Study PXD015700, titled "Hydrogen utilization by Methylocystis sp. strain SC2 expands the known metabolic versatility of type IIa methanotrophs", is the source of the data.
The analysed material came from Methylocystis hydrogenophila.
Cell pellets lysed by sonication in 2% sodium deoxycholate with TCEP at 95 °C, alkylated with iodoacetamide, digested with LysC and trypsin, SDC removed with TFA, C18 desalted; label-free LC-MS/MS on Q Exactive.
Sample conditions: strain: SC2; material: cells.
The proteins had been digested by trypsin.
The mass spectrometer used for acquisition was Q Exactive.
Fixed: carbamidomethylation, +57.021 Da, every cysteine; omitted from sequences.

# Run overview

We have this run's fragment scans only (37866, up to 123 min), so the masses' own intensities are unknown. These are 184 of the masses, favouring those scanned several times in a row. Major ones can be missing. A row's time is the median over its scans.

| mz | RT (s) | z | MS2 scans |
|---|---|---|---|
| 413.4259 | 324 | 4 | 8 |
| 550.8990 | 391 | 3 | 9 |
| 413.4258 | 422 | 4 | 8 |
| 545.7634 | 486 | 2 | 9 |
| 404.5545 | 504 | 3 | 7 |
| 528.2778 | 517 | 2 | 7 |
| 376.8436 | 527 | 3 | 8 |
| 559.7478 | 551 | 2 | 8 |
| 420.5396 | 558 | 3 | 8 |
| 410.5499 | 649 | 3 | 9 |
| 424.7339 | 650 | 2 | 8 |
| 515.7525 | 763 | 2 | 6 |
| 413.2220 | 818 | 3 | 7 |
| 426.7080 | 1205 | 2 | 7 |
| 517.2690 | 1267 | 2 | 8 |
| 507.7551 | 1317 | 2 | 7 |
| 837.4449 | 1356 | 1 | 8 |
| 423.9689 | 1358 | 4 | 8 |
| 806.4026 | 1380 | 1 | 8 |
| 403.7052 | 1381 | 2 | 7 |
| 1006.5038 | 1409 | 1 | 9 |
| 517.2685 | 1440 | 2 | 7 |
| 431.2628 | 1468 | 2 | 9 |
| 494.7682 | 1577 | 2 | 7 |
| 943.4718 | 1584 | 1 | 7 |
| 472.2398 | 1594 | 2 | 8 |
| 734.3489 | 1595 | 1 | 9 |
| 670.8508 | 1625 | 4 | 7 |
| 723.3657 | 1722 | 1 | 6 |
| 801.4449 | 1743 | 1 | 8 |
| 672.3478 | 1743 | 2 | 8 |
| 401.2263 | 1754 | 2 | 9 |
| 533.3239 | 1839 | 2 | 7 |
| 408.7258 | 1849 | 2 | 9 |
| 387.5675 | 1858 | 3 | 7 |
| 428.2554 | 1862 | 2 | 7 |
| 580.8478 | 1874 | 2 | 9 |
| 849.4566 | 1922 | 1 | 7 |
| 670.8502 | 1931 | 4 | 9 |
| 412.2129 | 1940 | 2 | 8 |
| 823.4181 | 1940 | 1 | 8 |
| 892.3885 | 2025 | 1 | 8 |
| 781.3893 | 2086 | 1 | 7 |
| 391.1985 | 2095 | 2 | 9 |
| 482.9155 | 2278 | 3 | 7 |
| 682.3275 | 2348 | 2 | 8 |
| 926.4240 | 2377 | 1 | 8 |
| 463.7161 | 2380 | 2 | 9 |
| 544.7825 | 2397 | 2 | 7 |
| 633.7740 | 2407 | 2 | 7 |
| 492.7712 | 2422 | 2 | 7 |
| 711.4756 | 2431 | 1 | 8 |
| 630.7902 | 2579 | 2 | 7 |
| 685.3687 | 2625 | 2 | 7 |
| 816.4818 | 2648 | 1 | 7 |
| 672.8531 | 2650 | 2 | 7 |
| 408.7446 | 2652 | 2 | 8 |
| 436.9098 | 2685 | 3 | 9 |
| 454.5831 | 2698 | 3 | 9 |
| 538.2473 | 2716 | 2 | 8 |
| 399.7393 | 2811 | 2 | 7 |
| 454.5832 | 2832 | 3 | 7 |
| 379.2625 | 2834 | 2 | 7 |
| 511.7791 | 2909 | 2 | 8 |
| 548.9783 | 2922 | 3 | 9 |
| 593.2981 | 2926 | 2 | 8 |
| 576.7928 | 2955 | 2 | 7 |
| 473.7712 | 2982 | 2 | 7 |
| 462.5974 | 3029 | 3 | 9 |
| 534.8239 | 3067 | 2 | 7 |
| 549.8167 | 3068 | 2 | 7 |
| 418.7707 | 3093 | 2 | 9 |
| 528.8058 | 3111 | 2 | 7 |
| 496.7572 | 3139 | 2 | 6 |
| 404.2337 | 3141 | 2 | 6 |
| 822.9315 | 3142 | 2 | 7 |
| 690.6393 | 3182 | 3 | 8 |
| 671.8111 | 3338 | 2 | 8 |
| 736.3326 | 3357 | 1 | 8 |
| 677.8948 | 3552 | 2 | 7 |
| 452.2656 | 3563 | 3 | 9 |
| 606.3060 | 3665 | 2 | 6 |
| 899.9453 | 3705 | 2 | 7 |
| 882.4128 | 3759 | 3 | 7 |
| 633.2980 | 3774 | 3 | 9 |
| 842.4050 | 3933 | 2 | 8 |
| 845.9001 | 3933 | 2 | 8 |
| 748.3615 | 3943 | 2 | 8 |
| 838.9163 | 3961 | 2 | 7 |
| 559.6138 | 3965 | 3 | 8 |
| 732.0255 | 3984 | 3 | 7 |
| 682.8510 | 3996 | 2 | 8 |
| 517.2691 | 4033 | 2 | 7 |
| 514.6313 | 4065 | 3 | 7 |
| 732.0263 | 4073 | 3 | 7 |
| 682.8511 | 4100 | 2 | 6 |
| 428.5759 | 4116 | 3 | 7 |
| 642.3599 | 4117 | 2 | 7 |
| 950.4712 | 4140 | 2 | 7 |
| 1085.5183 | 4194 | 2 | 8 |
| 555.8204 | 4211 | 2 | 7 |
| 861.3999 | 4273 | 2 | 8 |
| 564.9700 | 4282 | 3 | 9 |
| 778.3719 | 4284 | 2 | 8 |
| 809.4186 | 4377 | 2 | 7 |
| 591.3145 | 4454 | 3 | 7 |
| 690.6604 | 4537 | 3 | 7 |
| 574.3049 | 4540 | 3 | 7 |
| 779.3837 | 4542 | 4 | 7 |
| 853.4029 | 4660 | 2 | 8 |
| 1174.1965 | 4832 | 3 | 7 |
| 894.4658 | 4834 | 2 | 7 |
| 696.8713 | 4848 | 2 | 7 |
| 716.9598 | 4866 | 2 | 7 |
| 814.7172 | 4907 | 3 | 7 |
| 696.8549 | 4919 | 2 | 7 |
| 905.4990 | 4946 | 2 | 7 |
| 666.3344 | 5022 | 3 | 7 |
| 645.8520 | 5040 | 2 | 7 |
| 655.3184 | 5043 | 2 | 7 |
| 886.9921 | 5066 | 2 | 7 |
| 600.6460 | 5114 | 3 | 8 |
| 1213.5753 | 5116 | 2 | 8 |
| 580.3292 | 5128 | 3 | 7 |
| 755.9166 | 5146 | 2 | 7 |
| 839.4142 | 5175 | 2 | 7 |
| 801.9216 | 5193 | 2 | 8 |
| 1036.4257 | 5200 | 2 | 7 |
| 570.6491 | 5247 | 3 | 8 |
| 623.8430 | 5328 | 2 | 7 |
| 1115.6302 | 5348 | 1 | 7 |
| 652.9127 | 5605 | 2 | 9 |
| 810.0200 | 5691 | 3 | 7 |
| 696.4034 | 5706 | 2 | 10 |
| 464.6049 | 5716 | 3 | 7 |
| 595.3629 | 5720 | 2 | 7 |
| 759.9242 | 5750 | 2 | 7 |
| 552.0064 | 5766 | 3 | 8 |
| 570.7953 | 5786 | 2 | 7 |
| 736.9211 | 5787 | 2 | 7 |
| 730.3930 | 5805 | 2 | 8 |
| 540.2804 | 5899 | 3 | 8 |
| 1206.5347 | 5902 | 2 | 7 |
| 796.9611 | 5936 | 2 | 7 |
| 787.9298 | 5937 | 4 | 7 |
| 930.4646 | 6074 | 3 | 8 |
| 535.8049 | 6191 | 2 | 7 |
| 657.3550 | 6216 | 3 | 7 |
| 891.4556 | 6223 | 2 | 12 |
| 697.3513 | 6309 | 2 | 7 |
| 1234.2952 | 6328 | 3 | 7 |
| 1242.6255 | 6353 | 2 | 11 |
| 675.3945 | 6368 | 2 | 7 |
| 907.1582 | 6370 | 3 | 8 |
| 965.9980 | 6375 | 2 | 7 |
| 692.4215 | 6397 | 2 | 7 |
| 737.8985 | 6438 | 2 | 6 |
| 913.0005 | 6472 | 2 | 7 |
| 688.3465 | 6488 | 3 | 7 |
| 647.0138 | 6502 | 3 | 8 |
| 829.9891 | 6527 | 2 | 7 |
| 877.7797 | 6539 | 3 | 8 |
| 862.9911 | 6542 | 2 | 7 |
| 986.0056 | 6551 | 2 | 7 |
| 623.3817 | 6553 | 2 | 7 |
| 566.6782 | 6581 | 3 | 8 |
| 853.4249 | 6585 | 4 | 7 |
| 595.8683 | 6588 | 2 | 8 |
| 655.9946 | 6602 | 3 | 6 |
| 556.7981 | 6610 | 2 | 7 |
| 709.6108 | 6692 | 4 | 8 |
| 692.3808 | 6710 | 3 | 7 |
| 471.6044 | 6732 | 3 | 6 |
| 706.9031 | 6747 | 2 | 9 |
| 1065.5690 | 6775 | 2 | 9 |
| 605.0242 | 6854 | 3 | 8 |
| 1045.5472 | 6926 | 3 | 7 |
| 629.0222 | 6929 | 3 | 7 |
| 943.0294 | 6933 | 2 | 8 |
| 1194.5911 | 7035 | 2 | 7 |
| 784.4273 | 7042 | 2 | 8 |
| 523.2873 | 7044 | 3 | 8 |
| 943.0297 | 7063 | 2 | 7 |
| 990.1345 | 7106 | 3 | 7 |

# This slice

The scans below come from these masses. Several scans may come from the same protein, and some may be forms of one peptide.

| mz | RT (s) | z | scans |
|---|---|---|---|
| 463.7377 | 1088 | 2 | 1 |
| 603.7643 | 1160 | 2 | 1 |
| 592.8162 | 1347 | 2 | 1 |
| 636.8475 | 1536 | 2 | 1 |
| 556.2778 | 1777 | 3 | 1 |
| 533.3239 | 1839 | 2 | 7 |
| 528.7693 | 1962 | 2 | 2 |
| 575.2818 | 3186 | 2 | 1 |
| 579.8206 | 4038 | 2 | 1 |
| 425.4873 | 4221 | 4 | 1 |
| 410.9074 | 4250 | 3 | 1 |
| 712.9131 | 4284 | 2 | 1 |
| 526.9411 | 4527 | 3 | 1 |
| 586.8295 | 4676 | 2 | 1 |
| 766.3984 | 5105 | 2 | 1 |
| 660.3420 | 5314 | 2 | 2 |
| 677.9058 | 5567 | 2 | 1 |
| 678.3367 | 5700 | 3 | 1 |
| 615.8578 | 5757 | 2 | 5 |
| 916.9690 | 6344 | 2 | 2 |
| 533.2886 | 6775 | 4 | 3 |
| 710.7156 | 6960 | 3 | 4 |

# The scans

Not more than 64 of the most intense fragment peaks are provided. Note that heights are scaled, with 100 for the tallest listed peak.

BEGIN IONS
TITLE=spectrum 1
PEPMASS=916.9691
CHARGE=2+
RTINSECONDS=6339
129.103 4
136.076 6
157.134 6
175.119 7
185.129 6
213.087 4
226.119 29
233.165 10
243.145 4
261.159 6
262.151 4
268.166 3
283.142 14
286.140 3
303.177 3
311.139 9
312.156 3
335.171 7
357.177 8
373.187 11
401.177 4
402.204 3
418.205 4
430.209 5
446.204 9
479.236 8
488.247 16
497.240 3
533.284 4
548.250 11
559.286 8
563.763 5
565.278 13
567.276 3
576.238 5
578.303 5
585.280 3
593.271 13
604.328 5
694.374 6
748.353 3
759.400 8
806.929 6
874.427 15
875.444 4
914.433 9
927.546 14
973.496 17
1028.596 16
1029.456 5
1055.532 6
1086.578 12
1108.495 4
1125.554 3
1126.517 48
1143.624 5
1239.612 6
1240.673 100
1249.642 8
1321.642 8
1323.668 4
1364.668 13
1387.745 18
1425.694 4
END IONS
Best match: YGPQFPDTPLLAMVQR
Est. probability: 99%
Identified fragments:
ion	m/z
Imm-Y	136.076
y1+	175.119
GPQ internal	283.142
y2+	303.177
PQF internal	373.187
GPQF internal	430.209
b4+	446.204
y4+	533.284
a5+	565.278
b5-NH3+	576.238
b5+	593.271
y5+	604.328
y12++	694.374
y14++	806.929
y8+	927.546
y9+	1028.596
y10+	1143.624
y11+	1240.673
y12+	1387.745

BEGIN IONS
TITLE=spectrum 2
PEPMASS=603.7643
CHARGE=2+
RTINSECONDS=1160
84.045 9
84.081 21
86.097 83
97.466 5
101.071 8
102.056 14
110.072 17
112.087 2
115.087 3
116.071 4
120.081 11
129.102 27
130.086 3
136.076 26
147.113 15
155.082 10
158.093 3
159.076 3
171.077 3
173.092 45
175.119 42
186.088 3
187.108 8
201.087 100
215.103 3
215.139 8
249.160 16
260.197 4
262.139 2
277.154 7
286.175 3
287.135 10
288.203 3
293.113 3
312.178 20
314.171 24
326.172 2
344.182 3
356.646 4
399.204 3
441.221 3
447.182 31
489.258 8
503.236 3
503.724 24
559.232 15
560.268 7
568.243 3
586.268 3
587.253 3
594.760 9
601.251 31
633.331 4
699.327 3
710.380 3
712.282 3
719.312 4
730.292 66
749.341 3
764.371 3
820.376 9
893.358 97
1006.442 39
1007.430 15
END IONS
Best match: AEIYECEHR
Est. probability: 99%
Identified fragments:
ion	m/z
Imm-E-H2O	84.045
Imm-L/I	86.097
Imm-E	102.056
Imm-H	110.072
Imm-R-NH3	112.087
Imm-Y	136.076
y1-NH3+	158.093
a2+	173.092
y1+	175.119
b2+	201.087
IY-CO internal	249.160
IY internal	277.154
a3+	286.175
YE internal	293.113
y2+	312.178
b3+	314.171
y5-H2O++	356.646
y3+	441.221
y6++	447.182
y7++	503.724
y8++	568.243
parent-H2O++	594.760
y4+	601.251
y5-H2O+	712.282
y5+	730.292
y6+	893.358
y7+	1006.442

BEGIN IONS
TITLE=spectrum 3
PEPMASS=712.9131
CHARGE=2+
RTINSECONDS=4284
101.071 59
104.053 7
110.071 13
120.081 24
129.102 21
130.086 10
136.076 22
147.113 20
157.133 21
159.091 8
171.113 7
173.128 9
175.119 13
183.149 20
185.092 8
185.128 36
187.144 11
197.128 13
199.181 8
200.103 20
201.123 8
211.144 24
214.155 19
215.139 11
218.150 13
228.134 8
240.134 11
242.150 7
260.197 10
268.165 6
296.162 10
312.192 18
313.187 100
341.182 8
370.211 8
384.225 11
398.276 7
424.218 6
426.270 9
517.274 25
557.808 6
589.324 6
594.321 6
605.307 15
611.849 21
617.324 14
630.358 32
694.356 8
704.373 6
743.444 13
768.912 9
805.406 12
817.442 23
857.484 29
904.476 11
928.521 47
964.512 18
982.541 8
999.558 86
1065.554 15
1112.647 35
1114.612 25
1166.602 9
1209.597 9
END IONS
Best match: LAQIAANIINNAAK
Est. probability: 99%
Identified fragments:
ion	m/z
Imm-Q	101.071
y1-H2O+	129.102
y1-NH3+	130.086
y1+	147.113
a2+	157.133
b2+	185.128
AQ internal	200.103
y2-NH3+	201.123
QI-CO internal	214.155
y2+	218.150
NI internal	228.134
QI internal	242.150
b3-NH3+	296.162
b3+	313.187
IAAN internal	370.211
AQIA internal	384.225
a4+	398.276
b4+	426.270
y5+	517.274
y6+	630.358
y7+	743.444
y8+	857.484
y9+	928.521
y10-NH3+	982.541
y10+	999.558
y11+	1112.647

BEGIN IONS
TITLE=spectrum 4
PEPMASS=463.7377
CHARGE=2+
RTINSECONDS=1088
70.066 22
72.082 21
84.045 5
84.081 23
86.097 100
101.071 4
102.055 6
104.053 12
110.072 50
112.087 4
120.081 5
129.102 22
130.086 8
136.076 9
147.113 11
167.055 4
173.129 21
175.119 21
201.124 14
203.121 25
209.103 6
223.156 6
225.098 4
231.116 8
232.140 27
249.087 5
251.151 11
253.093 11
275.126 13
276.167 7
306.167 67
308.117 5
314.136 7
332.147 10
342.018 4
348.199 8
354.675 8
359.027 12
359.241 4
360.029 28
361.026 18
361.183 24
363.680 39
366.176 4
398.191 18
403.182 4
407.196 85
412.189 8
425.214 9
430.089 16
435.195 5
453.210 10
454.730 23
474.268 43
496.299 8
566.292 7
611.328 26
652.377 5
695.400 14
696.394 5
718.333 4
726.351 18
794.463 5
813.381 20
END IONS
Best match: LSDHLEGR
Est. probability: 99%
Identified fragments:
ion	m/z
Imm-E-H2O	84.045
Imm-L/I	86.097
Imm-E	102.055
Imm-H	110.072
Imm-R-NH3	112.087
a2+	173.129
y1+	175.119
b2+	201.124
HL-CO internal	223.156
DH-CO internal	225.098
y2+	232.140
HL internal	251.151
DH internal	253.093
y5++	306.167
y6-H2O++	354.675
y3+	361.183
y6++	363.680
DHL internal	366.176
y7-H2O++	398.191
y7++	407.196
a4+	425.214
b4-H2O+	435.195
b4+	453.210
parent-H2O++	454.730
y4+	474.268
b5+	566.292
y5+	611.328
y6+	726.351
y7+	813.381

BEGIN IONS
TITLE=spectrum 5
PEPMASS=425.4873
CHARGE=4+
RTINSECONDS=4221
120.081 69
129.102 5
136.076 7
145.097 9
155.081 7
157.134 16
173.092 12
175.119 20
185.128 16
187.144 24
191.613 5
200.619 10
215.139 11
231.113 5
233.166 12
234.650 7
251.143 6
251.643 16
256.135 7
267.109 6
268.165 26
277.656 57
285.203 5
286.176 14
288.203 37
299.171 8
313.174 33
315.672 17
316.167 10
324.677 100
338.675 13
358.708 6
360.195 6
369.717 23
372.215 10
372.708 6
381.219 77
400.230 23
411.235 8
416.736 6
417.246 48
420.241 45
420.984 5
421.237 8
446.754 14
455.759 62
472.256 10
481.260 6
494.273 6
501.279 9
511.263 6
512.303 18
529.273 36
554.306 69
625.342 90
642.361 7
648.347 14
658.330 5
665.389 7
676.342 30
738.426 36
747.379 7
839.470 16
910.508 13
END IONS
Best match: RKDEFLATLAHELR
Est. probability: 99%
Identified fragments:
ion	m/z
Imm-F	120.081
AT-CO internal	145.097
AT-H2O internal	155.081
LA-CO internal	157.134
AT internal	173.092
y1+	175.119
LA internal	185.128
TL-CO internal	187.144
b3-H2O++	191.613
b3++	200.619
TL internal	215.139
b4-H2O++	256.135
HE internal	267.109
LAT-H2O internal	268.165
y4++	277.656
b2+	285.203
LAT internal	286.176
y2+	288.203
y5++	313.174
b5++	338.675
y6++	369.717
b3+	400.230
y7-H2O++	411.235
y3+	417.246
y7++	420.241
parent-H2O++++	420.984
parent-H2O++++ iso1	421.237
y8-H2O++	446.754
y8++	455.759
b8++	481.260
a4+	501.279
b4-H2O+	511.263
y9++	512.303
b4+	529.273
y4+	554.306
y5+	625.342
a5+	648.347
b5-H2O+	658.330
b5+	676.342
y6+	738.426
y7+	839.470
y8+	910.508

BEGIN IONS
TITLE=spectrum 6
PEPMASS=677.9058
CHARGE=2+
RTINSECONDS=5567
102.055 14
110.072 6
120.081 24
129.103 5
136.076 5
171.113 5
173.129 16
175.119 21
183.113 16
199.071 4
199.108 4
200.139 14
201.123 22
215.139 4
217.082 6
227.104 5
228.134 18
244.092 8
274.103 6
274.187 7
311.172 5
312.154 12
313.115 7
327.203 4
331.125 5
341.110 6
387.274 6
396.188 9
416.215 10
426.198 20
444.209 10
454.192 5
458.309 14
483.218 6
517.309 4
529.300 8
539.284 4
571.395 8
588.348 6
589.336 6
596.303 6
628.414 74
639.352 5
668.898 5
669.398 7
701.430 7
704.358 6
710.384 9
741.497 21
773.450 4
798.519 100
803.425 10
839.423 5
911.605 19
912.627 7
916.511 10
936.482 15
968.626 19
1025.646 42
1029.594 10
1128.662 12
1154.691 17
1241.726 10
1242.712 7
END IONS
Best match: LSEGGLGIGLALVR
Est. probability: 99%
Identified fragments:
ion	m/z
Imm-E	102.055
GL internal	171.113
a2+	173.129
y1+	175.119
b2-H2O+	183.113
SE-H2O internal	199.071
b2+	201.123
SE internal	217.082
GGL internal	228.134
EGG internal	244.092
SEG internal	274.103
y2+	274.187
b3-H2O+	312.154
SEGG internal	331.125
y3+	387.274
a5+	416.215
b5-H2O+	426.198
b5+	444.209
y4+	458.309
b6-H2O+	539.284
y5+	571.395
b7-H2O+	596.303
y6+	628.414
parent-H2O++	668.898
parent-NH3++	669.398
y7+	741.497
y8+	798.519
y9+	911.605
y10+	968.626
y11+	1025.646
y12+	1154.691
y13+	1241.726

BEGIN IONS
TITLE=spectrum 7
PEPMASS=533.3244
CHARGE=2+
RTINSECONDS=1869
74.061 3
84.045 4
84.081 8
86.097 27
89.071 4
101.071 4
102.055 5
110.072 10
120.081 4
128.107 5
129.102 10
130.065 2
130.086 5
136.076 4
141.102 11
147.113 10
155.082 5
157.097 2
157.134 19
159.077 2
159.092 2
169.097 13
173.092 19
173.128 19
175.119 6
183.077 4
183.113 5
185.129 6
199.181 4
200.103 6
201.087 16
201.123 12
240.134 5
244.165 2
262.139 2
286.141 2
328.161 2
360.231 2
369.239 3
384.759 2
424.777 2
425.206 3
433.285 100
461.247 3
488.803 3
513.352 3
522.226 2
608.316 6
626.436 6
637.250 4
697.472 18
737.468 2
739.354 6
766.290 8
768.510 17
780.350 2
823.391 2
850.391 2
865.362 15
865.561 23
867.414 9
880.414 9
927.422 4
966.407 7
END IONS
Best match: AEPAAIRPIK
Est. probability: 99%
Identified fragments:
ion	m/z
Imm-E-H2O	84.045
Imm-K-NH3	84.081
Imm-L/I	86.097
Imm-E	102.055
y1-H2O+	129.102
y1-NH3+	130.086
PA-CO internal	141.102
y1+	147.113
AI-CO internal	157.134
PA internal	169.097
a2+	173.092
b2-H2O+	183.077
AI internal	185.129
b2+	201.087
PAA internal	240.134
y7++	384.759
y8++	433.285
y9-H2O++	488.803
y4+	513.352
y5+	626.436
y6+	697.472
y7+	768.510
y8+	865.561

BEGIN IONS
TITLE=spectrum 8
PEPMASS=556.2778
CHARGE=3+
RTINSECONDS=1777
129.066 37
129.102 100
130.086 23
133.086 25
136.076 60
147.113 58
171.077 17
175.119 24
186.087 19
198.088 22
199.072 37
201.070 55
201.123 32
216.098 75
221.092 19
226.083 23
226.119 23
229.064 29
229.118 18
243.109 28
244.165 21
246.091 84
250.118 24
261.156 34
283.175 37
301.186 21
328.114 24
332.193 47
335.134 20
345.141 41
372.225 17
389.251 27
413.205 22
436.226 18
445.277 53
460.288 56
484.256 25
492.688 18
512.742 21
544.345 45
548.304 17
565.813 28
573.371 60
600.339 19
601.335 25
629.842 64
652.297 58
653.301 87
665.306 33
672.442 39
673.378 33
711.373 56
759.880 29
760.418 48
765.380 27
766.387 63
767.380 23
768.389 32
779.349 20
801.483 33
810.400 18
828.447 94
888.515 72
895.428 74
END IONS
Best match: no confident match

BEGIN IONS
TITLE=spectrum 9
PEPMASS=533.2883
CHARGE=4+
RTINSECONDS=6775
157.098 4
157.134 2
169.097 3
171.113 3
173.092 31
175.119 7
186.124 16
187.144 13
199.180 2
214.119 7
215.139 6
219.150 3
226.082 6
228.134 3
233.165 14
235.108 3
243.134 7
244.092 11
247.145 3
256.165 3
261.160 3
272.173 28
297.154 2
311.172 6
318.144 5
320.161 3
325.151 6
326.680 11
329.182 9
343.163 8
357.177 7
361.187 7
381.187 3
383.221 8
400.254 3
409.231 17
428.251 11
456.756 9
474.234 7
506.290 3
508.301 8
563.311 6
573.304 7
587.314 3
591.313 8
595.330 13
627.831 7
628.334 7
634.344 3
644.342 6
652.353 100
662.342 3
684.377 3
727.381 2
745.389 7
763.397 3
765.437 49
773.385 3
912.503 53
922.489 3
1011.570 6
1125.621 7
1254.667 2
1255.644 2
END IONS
Best match: TAVGVYATLENVFLGSVHPR
Est. probability: 99%
Identified fragments:
ion	m/z
VG internal	157.098
AV internal	171.113
b2+	173.092
y1+	175.119
NV-CO internal	186.124
TL-CO internal	187.144
NV internal	214.119
TL internal	215.139
VF-CO internal	219.150
EN-H2O internal	226.082
AVG internal	228.134
FL-CO internal	233.165
YA internal	235.108
LE internal	243.134
EN internal	244.092
VF internal	247.145
VGV internal	256.165
FL internal	261.160
y2+	272.173
b4-H2O+	311.172
GVY internal	320.161
ENV-H2O internal	325.151
y6++	326.680
b4+	329.182
ENV internal	343.163
LEN internal	357.177
NVF internal	361.187
GSVH internal	381.187
y7++	383.221
a5+	400.254
y3+	409.231
b5+	428.251
y8++	456.756
y9++	506.290
y4+	508.301
y10++	563.311
b6-H2O+	573.304
b6+	591.313
y5+	595.330
y11++	627.831
y11++ iso1	628.334
y6-H2O+	634.344
b7-H2O+	644.342
y6+	652.353
y12++	684.377
b8-H2O+	745.389
b8+	763.397
y7+	765.437
y8+	912.503
y9+	1011.570
y10+	1125.621
y11+	1254.667

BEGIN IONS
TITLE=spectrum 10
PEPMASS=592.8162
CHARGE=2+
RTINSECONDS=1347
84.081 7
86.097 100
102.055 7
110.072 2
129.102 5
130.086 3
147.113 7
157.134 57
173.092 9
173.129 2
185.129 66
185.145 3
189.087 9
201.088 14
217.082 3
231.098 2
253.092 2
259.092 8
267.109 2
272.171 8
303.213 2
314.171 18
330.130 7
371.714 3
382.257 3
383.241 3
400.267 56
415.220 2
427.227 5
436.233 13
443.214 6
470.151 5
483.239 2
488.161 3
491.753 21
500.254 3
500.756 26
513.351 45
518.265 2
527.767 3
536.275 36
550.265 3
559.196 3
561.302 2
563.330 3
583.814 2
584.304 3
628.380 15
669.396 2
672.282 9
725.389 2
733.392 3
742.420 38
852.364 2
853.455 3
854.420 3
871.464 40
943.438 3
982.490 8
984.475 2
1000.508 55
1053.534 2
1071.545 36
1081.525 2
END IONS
Best match: IAEENDIPRK
Est. probability: 99%
Identified fragments:
ion	m/z
Imm-K-NH3	84.081
Imm-L/I	86.097
Imm-E	102.055
y1-H2O+	129.102
y1-NH3+	130.086
y1+	147.113
a2+	157.134
AE-CO internal	173.092
b2+	185.129
AE internal	201.088
EE-CO internal	231.098
EE internal	259.092
y2+	303.213
b3+	314.171
AEE internal	330.130
y6++	371.714
y3-H2O+	382.257
y3-NH3+	383.241
y3+	400.267
a4+	415.220
y7-H2O++	427.227
y7++	436.233
b4+	443.214
EEND internal	488.161
y8-H2O++	491.753
y8++	500.756
y4+	513.351
y9-NH3++	527.767
y9++	536.275
parent-H2O++	583.814
parent-NH3++	584.304
y5+	628.380
b6+	672.282
y6-NH3+	725.389
y6+	742.420
y7-H2O+	853.455
y7+	871.464
y8-H2O+	982.490
y8+	1000.508
y9-H2O+	1053.534
y9+	1071.545

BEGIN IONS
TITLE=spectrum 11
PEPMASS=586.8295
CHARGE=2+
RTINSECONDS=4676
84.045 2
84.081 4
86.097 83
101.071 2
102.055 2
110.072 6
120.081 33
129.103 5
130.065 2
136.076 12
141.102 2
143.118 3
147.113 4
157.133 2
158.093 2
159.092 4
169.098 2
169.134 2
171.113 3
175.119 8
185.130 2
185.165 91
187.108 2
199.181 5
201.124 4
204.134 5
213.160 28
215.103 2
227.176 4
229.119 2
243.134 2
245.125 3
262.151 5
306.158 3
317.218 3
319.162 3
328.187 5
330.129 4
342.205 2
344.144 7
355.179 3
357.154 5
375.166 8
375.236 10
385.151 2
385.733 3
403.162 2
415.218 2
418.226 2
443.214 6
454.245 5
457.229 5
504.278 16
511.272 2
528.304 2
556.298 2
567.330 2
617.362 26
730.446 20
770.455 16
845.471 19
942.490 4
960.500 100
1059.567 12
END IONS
Best match: LVDDLLE(me)VSR
Est. probability: 45%
Also possible: IVDDLLE(me)VSR (5%); other (50%)
I/L variants: identical fragment masses.
Identified fragments (top candidate):
ion	m/z
Imm-L/I	86.097
y1-NH3+	158.093
VS-H2O internal	169.098
y1+	175.119
a2+	185.165
VS internal	187.108
LL-CO internal	199.181
DL-CO internal	201.124
b2+	213.160
VD internal	215.103
LL internal	227.176
DL internal	229.119
E(me)V internal	243.134
y2-NH3+	245.125
y2+	262.151
b3+	328.187
VDD internal	330.129
DLL internal	342.205
DDL internal	344.144
a4+	415.218
b4+	443.214
DDLL internal	457.229
y4+	504.278
a5+	528.304
b5+	556.298
y5+	617.362
y6+	730.446
y7+	845.471
y8-H2O+	942.490
y8+	960.500
y9+	1059.567

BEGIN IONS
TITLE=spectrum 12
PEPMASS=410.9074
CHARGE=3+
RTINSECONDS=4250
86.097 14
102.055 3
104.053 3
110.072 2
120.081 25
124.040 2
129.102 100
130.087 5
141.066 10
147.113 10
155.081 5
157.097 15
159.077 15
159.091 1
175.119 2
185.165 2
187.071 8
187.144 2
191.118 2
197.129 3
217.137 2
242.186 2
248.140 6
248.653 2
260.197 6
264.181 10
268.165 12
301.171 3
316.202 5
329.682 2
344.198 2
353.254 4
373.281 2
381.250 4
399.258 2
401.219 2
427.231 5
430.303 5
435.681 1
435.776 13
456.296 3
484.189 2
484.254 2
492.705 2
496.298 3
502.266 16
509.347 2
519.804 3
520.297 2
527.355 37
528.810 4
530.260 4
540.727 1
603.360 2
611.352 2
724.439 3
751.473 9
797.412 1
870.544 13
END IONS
Best match: GVGEFTLPGLLK
Est. probability: 99%
Identified fragments:
ion	m/z
Imm-L/I	86.097
Imm-E	102.055
Imm-F	120.081
a2+	129.102
y1-NH3+	130.087
y1+	147.113
PG internal	155.081
b2+	157.097
GE-CO internal	159.077
GE internal	187.071
y3++	187.144
y2-H2O+	242.186
y2+	260.197
y5++	264.181
LPG internal	268.165
y3+	373.281
LPGL internal	381.250
y4+	430.303
y8-H2O++	435.776
y5+	527.355
y10-H2O++	528.810
y8-H2O+	870.544

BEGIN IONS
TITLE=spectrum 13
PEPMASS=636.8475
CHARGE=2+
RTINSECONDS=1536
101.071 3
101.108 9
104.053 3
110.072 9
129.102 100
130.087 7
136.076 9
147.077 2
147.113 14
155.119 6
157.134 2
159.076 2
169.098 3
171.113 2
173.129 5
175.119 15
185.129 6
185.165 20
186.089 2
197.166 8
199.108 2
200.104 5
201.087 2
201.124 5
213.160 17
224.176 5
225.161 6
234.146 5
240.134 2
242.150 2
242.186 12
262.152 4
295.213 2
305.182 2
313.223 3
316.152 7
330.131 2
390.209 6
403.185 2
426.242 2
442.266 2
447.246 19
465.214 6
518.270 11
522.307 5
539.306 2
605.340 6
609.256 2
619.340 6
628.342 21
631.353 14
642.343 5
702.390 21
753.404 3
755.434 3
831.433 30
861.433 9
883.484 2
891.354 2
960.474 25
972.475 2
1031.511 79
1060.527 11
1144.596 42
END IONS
Best match: KLAEEALQQSR
Est. probability: 99%
Identified fragments:
ion	m/z
Imm-Q	101.071
a1+	101.108
LA-CO internal	157.134
y1+	175.119
LA internal	185.129
AE internal	201.087
b2-H2O+	224.176
b2-NH3+	225.161
LQ internal	242.150
b2+	242.186
y2+	262.152
b3-H2O+	295.213
b3+	313.223
AEE internal	330.131
y3+	390.209
b4+	442.266
y4+	518.270
parent-NH3++	628.342
y5+	631.353
b6+	642.343
y6+	702.390
b7+	755.434
y7+	831.433
b8+	883.484
y8+	960.474
y9+	1031.511
y10+	1144.596

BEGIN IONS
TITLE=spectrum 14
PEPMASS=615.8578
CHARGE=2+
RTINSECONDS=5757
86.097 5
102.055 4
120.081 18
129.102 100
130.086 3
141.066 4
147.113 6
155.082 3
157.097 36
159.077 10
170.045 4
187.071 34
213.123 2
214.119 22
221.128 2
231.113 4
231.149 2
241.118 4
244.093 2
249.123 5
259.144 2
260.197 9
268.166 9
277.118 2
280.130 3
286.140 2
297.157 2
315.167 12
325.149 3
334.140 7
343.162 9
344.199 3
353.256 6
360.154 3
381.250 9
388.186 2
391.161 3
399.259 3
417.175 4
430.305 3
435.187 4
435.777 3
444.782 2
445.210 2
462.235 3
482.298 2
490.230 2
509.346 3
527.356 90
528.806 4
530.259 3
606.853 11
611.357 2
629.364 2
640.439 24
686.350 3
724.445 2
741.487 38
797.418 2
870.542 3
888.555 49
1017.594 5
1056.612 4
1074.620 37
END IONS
Same neutral mass as scan 12, at another charge, but 25 min later. Shared peaks include that scan's b2+, y1+, y2+, y4+ and y5+.
Best match: GVGEFTLPGLLK
Est. probability: 99%
Identified fragments:
ion	m/z
Imm-L/I	86.097
Imm-E	102.055
Imm-F	120.081
a2+	129.102
y1-NH3+	130.086
y1+	147.113
PG internal	155.082
b2+	157.097
GE-CO internal	159.077
GE internal	187.071
b3+	214.119
FT-CO internal	221.128
FT-H2O internal	231.113
FT internal	249.123
y2+	260.197
LPG internal	268.166
EF internal	277.118
VGE internal	286.140
a4+	315.167
b4-H2O+	325.149
GEF internal	334.140
b4+	343.162
LPGL internal	381.250
y4+	430.305
GEFT internal	435.187
y8-H2O++	435.777
y8++	444.782
a5+	462.235
b5+	490.230
y5+	527.356
y10-H2O++	528.806
parent-H2O++	606.853
y6+	640.439
b7-H2O+	686.350
y7+	741.487
y8-H2O+	870.542
y8+	888.555
y9+	1017.594
y10-H2O+	1056.612
y10+	1074.620

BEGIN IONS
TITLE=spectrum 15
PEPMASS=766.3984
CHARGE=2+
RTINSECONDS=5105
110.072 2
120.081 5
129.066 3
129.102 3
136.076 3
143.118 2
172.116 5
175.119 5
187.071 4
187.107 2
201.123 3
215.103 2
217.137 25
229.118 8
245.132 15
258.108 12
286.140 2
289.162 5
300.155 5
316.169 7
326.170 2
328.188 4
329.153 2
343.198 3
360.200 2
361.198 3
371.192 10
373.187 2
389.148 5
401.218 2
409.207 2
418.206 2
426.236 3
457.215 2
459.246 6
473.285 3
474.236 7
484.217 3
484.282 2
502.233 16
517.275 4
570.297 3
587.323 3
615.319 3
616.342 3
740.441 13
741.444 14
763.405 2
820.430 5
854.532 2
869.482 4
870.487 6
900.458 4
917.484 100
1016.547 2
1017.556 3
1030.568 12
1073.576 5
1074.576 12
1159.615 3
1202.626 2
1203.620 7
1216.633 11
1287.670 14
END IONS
Best match: MLAGEIPGFVVENR
Est. probability: 99%
Identified fragments:
ion	m/z
Imm-F	120.081
AG internal	129.066
y1+	175.119
GE internal	187.071
VE-CO internal	201.123
a2+	217.137
VE internal	229.118
b2+	245.132
AGE internal	258.108
y2+	289.162
GEI internal	300.155
b3+	316.169
VVE internal	328.188
LAGE internal	371.192
b4+	373.187
PGFV internal	401.218
y3+	418.206
y8++	459.246
a5+	474.236
b5+	502.233
y4+	517.275
a6+	587.323
b6+	615.319
y5+	616.342
y6+	763.405
y7+	820.430
y8-NH3+	900.458
y8+	917.484
y9+	1030.568
y10+	1159.615
y11+	1216.633
y12+	1287.670

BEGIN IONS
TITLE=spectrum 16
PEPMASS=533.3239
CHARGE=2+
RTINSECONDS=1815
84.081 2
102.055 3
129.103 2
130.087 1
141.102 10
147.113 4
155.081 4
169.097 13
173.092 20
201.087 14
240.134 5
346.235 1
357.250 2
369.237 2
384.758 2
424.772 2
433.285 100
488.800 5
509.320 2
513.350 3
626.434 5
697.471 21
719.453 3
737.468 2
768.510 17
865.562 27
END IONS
The same precursor as scan 7. Shared peaks include that scan's y1+, y4+, y5+, y6+, y7+, y7++, y8+ and y8++.
Best match: AEPAAIRPIK
Est. probability: 99%
Identified fragments:
ion	m/z
Imm-K-NH3	84.081
Imm-E	102.055
y1-H2O+	129.103
y1-NH3+	130.087
PA-CO internal	141.102
y1+	147.113
PA internal	169.097
a2+	173.092
b2+	201.087
PAA internal	240.134
y3+	357.250
y7++	384.758
y8-NH3++	424.772
y8++	433.285
y9-H2O++	488.800
PAAIR internal	509.320
y4+	513.350
y5+	626.434
y6+	697.471
y7+	768.510
y8+	865.562

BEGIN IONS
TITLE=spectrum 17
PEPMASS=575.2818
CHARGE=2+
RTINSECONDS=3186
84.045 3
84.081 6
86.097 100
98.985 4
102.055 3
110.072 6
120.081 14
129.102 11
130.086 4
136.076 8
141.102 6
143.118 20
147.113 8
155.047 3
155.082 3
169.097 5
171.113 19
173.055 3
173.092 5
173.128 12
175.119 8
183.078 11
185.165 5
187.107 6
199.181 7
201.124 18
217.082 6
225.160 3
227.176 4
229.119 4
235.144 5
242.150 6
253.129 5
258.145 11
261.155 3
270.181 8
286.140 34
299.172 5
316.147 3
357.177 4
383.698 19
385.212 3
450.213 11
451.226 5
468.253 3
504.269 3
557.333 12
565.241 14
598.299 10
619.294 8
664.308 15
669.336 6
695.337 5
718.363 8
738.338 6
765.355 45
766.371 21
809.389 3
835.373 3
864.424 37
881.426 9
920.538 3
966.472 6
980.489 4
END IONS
Best match: DGIVTVDMSGR
Est. probability: 99%
Identified fragments:
ion	m/z
Imm-L/I	86.097
GI-CO internal	143.118
b2-H2O+	155.047
GI internal	171.113
b2+	173.055
VT-CO internal	173.128
y1+	175.119
VT internal	201.124
a3+	258.145
GIV internal	270.181
b3+	286.140
b4+	385.212
y4+	450.213
y5+	565.241
y6+	664.308
y7+	765.355
y8+	864.424

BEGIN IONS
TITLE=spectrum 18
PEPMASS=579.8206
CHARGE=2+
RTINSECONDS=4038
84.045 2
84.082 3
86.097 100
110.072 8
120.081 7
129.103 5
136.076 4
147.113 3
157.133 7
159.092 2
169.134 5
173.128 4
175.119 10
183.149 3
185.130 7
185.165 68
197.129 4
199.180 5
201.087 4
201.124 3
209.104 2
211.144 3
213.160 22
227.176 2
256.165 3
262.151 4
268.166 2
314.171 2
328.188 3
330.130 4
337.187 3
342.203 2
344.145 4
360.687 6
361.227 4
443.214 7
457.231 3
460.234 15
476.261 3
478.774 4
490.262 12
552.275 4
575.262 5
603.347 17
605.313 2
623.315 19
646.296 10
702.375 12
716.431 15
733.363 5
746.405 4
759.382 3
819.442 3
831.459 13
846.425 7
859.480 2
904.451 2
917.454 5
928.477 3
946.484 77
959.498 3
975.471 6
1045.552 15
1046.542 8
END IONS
Best match: LVDDLLEVSR
Est. probability: 95%
Identified fragments:
ion	m/z
Imm-E-H2O	84.045
Imm-L/I	86.097
y1+	175.119
a2+	185.165
LL-CO internal	199.180
b2+	213.160
LL internal	227.176
y2+	262.151
b3+	328.188
VDD internal	330.130
DLL internal	342.203
DDL internal	344.145
b4+	443.214
DDLL internal	457.231
y4+	490.262
y5+	603.347
y6+	716.431
y7+	831.459
y8-H2O+	928.477
y8+	946.484
y9+	1045.552

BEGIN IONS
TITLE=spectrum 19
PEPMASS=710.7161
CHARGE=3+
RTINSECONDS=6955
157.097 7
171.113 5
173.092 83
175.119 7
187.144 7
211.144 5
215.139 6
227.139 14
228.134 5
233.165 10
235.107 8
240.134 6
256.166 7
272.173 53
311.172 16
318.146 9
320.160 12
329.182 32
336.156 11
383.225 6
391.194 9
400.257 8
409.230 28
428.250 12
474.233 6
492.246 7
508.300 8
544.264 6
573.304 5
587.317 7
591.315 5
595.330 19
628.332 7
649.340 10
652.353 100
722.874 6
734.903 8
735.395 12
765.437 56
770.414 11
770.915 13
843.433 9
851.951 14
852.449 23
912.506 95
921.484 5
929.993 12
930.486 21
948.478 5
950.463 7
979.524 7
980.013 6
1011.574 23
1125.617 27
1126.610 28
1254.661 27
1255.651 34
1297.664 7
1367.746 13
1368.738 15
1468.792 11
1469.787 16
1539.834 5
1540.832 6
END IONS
The same neutral mass as scan 9, in a different charge state, but 3 min later. The peaks in common include scan 9's y5+, y6+, y7+, y7++, y8+, y9+, y10+ and y11+.
Best match: TAVGVYATLENVFLGSVHPR
Est. probability: 99%
Identified fragments:
ion	m/z
VG internal	157.097
AV internal	171.113
b2+	173.092
y1+	175.119
TL-CO internal	187.144
TL internal	215.139
AVG internal	228.134
YA internal	235.107
VGV internal	256.166
y2+	272.173
b4-H2O+	311.172
YAT-H2O internal	318.146
GVY internal	320.160
b4+	329.182
YAT internal	336.156
y7++	383.225
a5+	400.257
y3+	409.230
b5+	428.250
y4+	508.300
b6-H2O+	573.304
b6+	591.315
y5+	595.330
y6+	652.353
y13++	734.903
y7+	765.437
y14++	770.414
y14++ iso1	770.915
y15-NH3++	843.433
y15++	851.951
y15++ iso1	852.449
y8+	912.506
b18-NH3++	921.484
b18++	929.993
b18++ iso1	930.486
y18++	979.524
y9+	1011.574
y10+	1125.617
y10+ iso1	1126.610
y11+	1254.661
y12+	1367.746
y12+ iso1	1368.738
y13+	1468.792
y13+ iso1	1469.787
y14+	1539.834
y14+ iso1	1540.832

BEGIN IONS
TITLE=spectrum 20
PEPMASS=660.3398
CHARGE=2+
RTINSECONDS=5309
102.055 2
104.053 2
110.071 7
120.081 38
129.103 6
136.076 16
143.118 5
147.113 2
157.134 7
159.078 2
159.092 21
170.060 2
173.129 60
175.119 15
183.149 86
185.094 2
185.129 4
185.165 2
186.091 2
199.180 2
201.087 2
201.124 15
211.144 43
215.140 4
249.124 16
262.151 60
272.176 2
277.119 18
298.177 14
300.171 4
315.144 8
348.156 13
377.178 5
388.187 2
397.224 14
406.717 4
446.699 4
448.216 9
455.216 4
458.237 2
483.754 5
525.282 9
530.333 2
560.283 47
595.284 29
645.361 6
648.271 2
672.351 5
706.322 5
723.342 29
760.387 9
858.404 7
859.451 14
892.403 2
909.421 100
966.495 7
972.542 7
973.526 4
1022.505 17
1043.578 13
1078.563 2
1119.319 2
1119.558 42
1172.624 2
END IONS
Best match: SLPIWQFADSR
Est. probability: 99%
Identified fragments:
ion	m/z
Imm-F	120.081
Imm-W	159.092
a2+	173.129
y1+	175.119
LP-CO internal	183.149
b2+	201.124
LP internal	211.144
y2+	262.151
IW-CO internal	272.176
b3+	298.177
IW internal	300.171
WQ internal	315.144
y3+	377.178
PIW internal	397.224
y7-NH3++	446.699
y4+	448.216
y7++	455.216
PIWQ internal	525.282
y9++	560.283
y5+	595.284
PIWQF internal	672.351
y6-NH3+	706.322
y6+	723.342
y7-NH3+	892.403
y7+	909.421
y8+	1022.505
y9+	1119.558

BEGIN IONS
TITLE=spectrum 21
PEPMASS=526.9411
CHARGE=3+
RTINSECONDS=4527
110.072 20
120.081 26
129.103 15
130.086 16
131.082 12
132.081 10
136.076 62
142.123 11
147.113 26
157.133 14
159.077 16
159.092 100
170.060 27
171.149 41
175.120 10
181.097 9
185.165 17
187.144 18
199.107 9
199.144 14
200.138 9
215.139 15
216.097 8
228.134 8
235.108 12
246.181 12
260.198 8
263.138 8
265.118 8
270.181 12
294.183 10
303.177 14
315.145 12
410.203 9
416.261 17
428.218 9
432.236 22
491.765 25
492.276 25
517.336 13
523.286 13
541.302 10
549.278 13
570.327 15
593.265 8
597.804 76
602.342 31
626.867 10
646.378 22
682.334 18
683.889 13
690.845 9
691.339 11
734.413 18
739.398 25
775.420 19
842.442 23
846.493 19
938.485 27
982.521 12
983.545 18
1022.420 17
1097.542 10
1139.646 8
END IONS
Best match: VVWPDGSVHWIAGR
Est. probability: 99%
Identified fragments:
ion	m/z
Imm-H	110.072
Imm-W	159.092
a2+	171.149
y1+	175.120
b2+	199.144
y3+	303.177
y4+	416.261
y9++	491.765
y10++	549.278
PDGSVH internal	593.265
y11++	597.804
y5+	602.342
y12-NH3++	682.334
y12++	690.845
y6+	739.398
y9+	982.521
y10+	1097.542

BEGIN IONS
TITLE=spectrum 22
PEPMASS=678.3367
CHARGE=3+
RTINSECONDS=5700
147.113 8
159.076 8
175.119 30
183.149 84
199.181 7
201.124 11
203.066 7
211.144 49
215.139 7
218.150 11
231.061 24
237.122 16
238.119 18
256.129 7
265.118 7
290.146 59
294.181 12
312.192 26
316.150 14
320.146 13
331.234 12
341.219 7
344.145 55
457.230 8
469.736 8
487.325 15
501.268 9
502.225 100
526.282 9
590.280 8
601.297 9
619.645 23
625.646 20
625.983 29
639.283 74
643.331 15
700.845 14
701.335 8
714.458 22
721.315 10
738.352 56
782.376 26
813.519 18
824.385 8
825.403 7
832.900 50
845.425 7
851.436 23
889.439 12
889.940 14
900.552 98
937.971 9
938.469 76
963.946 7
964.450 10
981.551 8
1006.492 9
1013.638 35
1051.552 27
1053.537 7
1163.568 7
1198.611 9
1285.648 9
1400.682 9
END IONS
Best match: GTPLTYDSFLSIVHPDDR
Est. probability: 99%
Identified fragments:
ion	m/z
b2+	159.076
y1+	175.119
PL-CO internal	183.149
LS internal	201.124
DS internal	203.066
PL internal	211.144
LT internal	215.139
TY-CO internal	237.122
b3-H2O+	238.119
b3+	256.129
TY internal	265.118
y2+	290.146
TPL-H2O internal	294.181
TPL internal	312.192
y5++	320.146
y8++	469.736
y4+	502.225
y9++	526.282
PLTYD internal	590.280
y16+++	625.646
y16+++ iso1	625.983
y5+	639.283
y11++	643.331
y12++	700.845
y6+	738.352
y13++	782.376
y14-NH3++	824.385
y14++	832.900
y7+	851.436
y15++	889.439
y15++ iso1	889.940
y16++	937.971
y8+	938.469
b9-H2O+	964.450
y9+	1051.552
y10+	1198.611
y11+	1285.648
y12+	1400.682
Probable co-eluting peptide: DDLLSVNLGVIAK, 2+, precursor 678.89. Ions: y1+ 147.113, y2+ 218.150, b2+ 231.061, y3+ 331.234, b3+ 344.145, b4+ 457.230, y5+ 487.325, y8+ 813.519, y9+ 900.552, y10+ 1013.638

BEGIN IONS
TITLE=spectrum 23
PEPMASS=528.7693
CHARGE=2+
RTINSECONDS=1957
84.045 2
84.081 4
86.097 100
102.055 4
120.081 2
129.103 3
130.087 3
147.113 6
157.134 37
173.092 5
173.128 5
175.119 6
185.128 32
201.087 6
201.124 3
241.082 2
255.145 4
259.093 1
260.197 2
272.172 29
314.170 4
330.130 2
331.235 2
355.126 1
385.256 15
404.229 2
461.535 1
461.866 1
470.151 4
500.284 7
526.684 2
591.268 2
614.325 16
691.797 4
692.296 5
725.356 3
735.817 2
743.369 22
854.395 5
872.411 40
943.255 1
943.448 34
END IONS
Relative to scan 10, the neutral mass is about 128.09 Da lighter. Shared peaks include scan 10's b2+ and b3+. Moved by the same mass: scan 10's y2+ to 175.119 (y1+ here), y3+ to 272.172 (y2+ here), y4+ to 385.256 (y3+ here), y5+ to 500.284 (y4+ here), y6+ to 614.325 (y5+ here).
Best match: IAEENDIPR
Est. probability: 99%
Identified fragments:
ion	m/z
Imm-E-H2O	84.045
Imm-L/I	86.097
Imm-E	102.055
a2+	157.134
AE-CO internal	173.092
y1+	175.119
b2+	185.128
AE internal	201.087
EE-H2O internal	241.082
y2-NH3+	255.145
EE internal	259.093
y2+	272.172
b3+	314.170
AEE internal	330.130
y3+	385.256
y4+	500.284
y5+	614.325
y6-H2O+	725.356
y6+	743.369
y7-H2O+	854.395
y7+	872.411
y8+	943.448

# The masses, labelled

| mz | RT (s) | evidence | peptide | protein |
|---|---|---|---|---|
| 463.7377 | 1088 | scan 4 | LSDHLEGR | a variant or close relative of histidine kinase (A0ABX6EKB4) |
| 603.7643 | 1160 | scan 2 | AEIYECEHR | a variant or close relative of histidine kinase (A0ABX6EKB4) |
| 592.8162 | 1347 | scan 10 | IAEENDIPRK | DNA-binding protein (A0ABX6EJP5) |
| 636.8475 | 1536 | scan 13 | KLAEEALQQSR | histidine kinase (A0ABX6EKB4) |
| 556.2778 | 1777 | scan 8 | not assigned | - |
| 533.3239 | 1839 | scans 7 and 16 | AEPAAIRPIK | DNA-binding protein (A0ABX6EJP5) |
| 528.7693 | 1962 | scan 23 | IAEENDIPR | DNA-binding protein (A0ABX6EJP5) |
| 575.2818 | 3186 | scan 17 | DGIVTVDMSGR | histidine kinase (A0ABX6EKB4) |
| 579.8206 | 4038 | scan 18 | LVDDLLEVSR | histidine kinase (A0ABX6EKB4) |
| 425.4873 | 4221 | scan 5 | RKDEFLATLAHELR | histidine kinase (A0ABX6EKB4) |
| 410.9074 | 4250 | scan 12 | GVGEFTLPGLLK | DNA-binding protein (A0ABX6EJP5) |
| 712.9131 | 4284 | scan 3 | LAQIAANIINNAAK | histidine kinase (A0ABX6EKB4) |
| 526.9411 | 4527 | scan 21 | VVWPDGSVHWIAGR | histidine kinase (A0ABX6EKB4) |
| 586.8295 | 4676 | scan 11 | LVDDLLE(me)VSR (only a guess) | histidine kinase (A0ABX6EKB4), if the peptide is right |
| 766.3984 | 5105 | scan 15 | MLAGEIPGFVVENR | histidine kinase (A0ABX6EKB4) |
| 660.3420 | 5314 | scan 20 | SLPIWQFADSR | Alkyl hydroperoxide reductase C (A0A3G8M164) |
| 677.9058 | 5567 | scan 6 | LSEGGLGIGLALVR | histidine kinase (A0ABX6EKB4) |
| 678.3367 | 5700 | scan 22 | GTPLTYDSFLSIVHPDDR | histidine kinase (A0ABX6EKB4) |
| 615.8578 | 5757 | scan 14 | GVGEFTLPGLLK | DNA-binding protein (A0ABX6EJP5) |
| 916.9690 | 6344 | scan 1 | YGPQFPDTPLLAMVQR | histidine kinase (A0ABX6EKB4) |
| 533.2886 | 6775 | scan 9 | TAVGVYATLENVFLGSVHPR | DNA-binding protein (A0ABX6EJP5) |
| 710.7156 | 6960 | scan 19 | TAVGVYATLENVFLGSVHPR | DNA-binding protein (A0ABX6EJP5) |

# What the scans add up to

- Scans 1, 2, 3, 4, 5, 6, 13, 15, 17, 18, 21 and 22: 12 peptides of histidine kinase (F7D13_07275, A0ABX6EKB4, Methylocystis rosea) or of its close relatives. Scan 11 may belong here too.
- Scans 7, 9, 10, 12, 14, 16, 19 and 23: 5 peptides of DNA-binding protein (F7D13_12680, A0ABX6EJP5, Methylocystis rosea). These scans cover residues 17-26 and 38-79 of its 128 residues.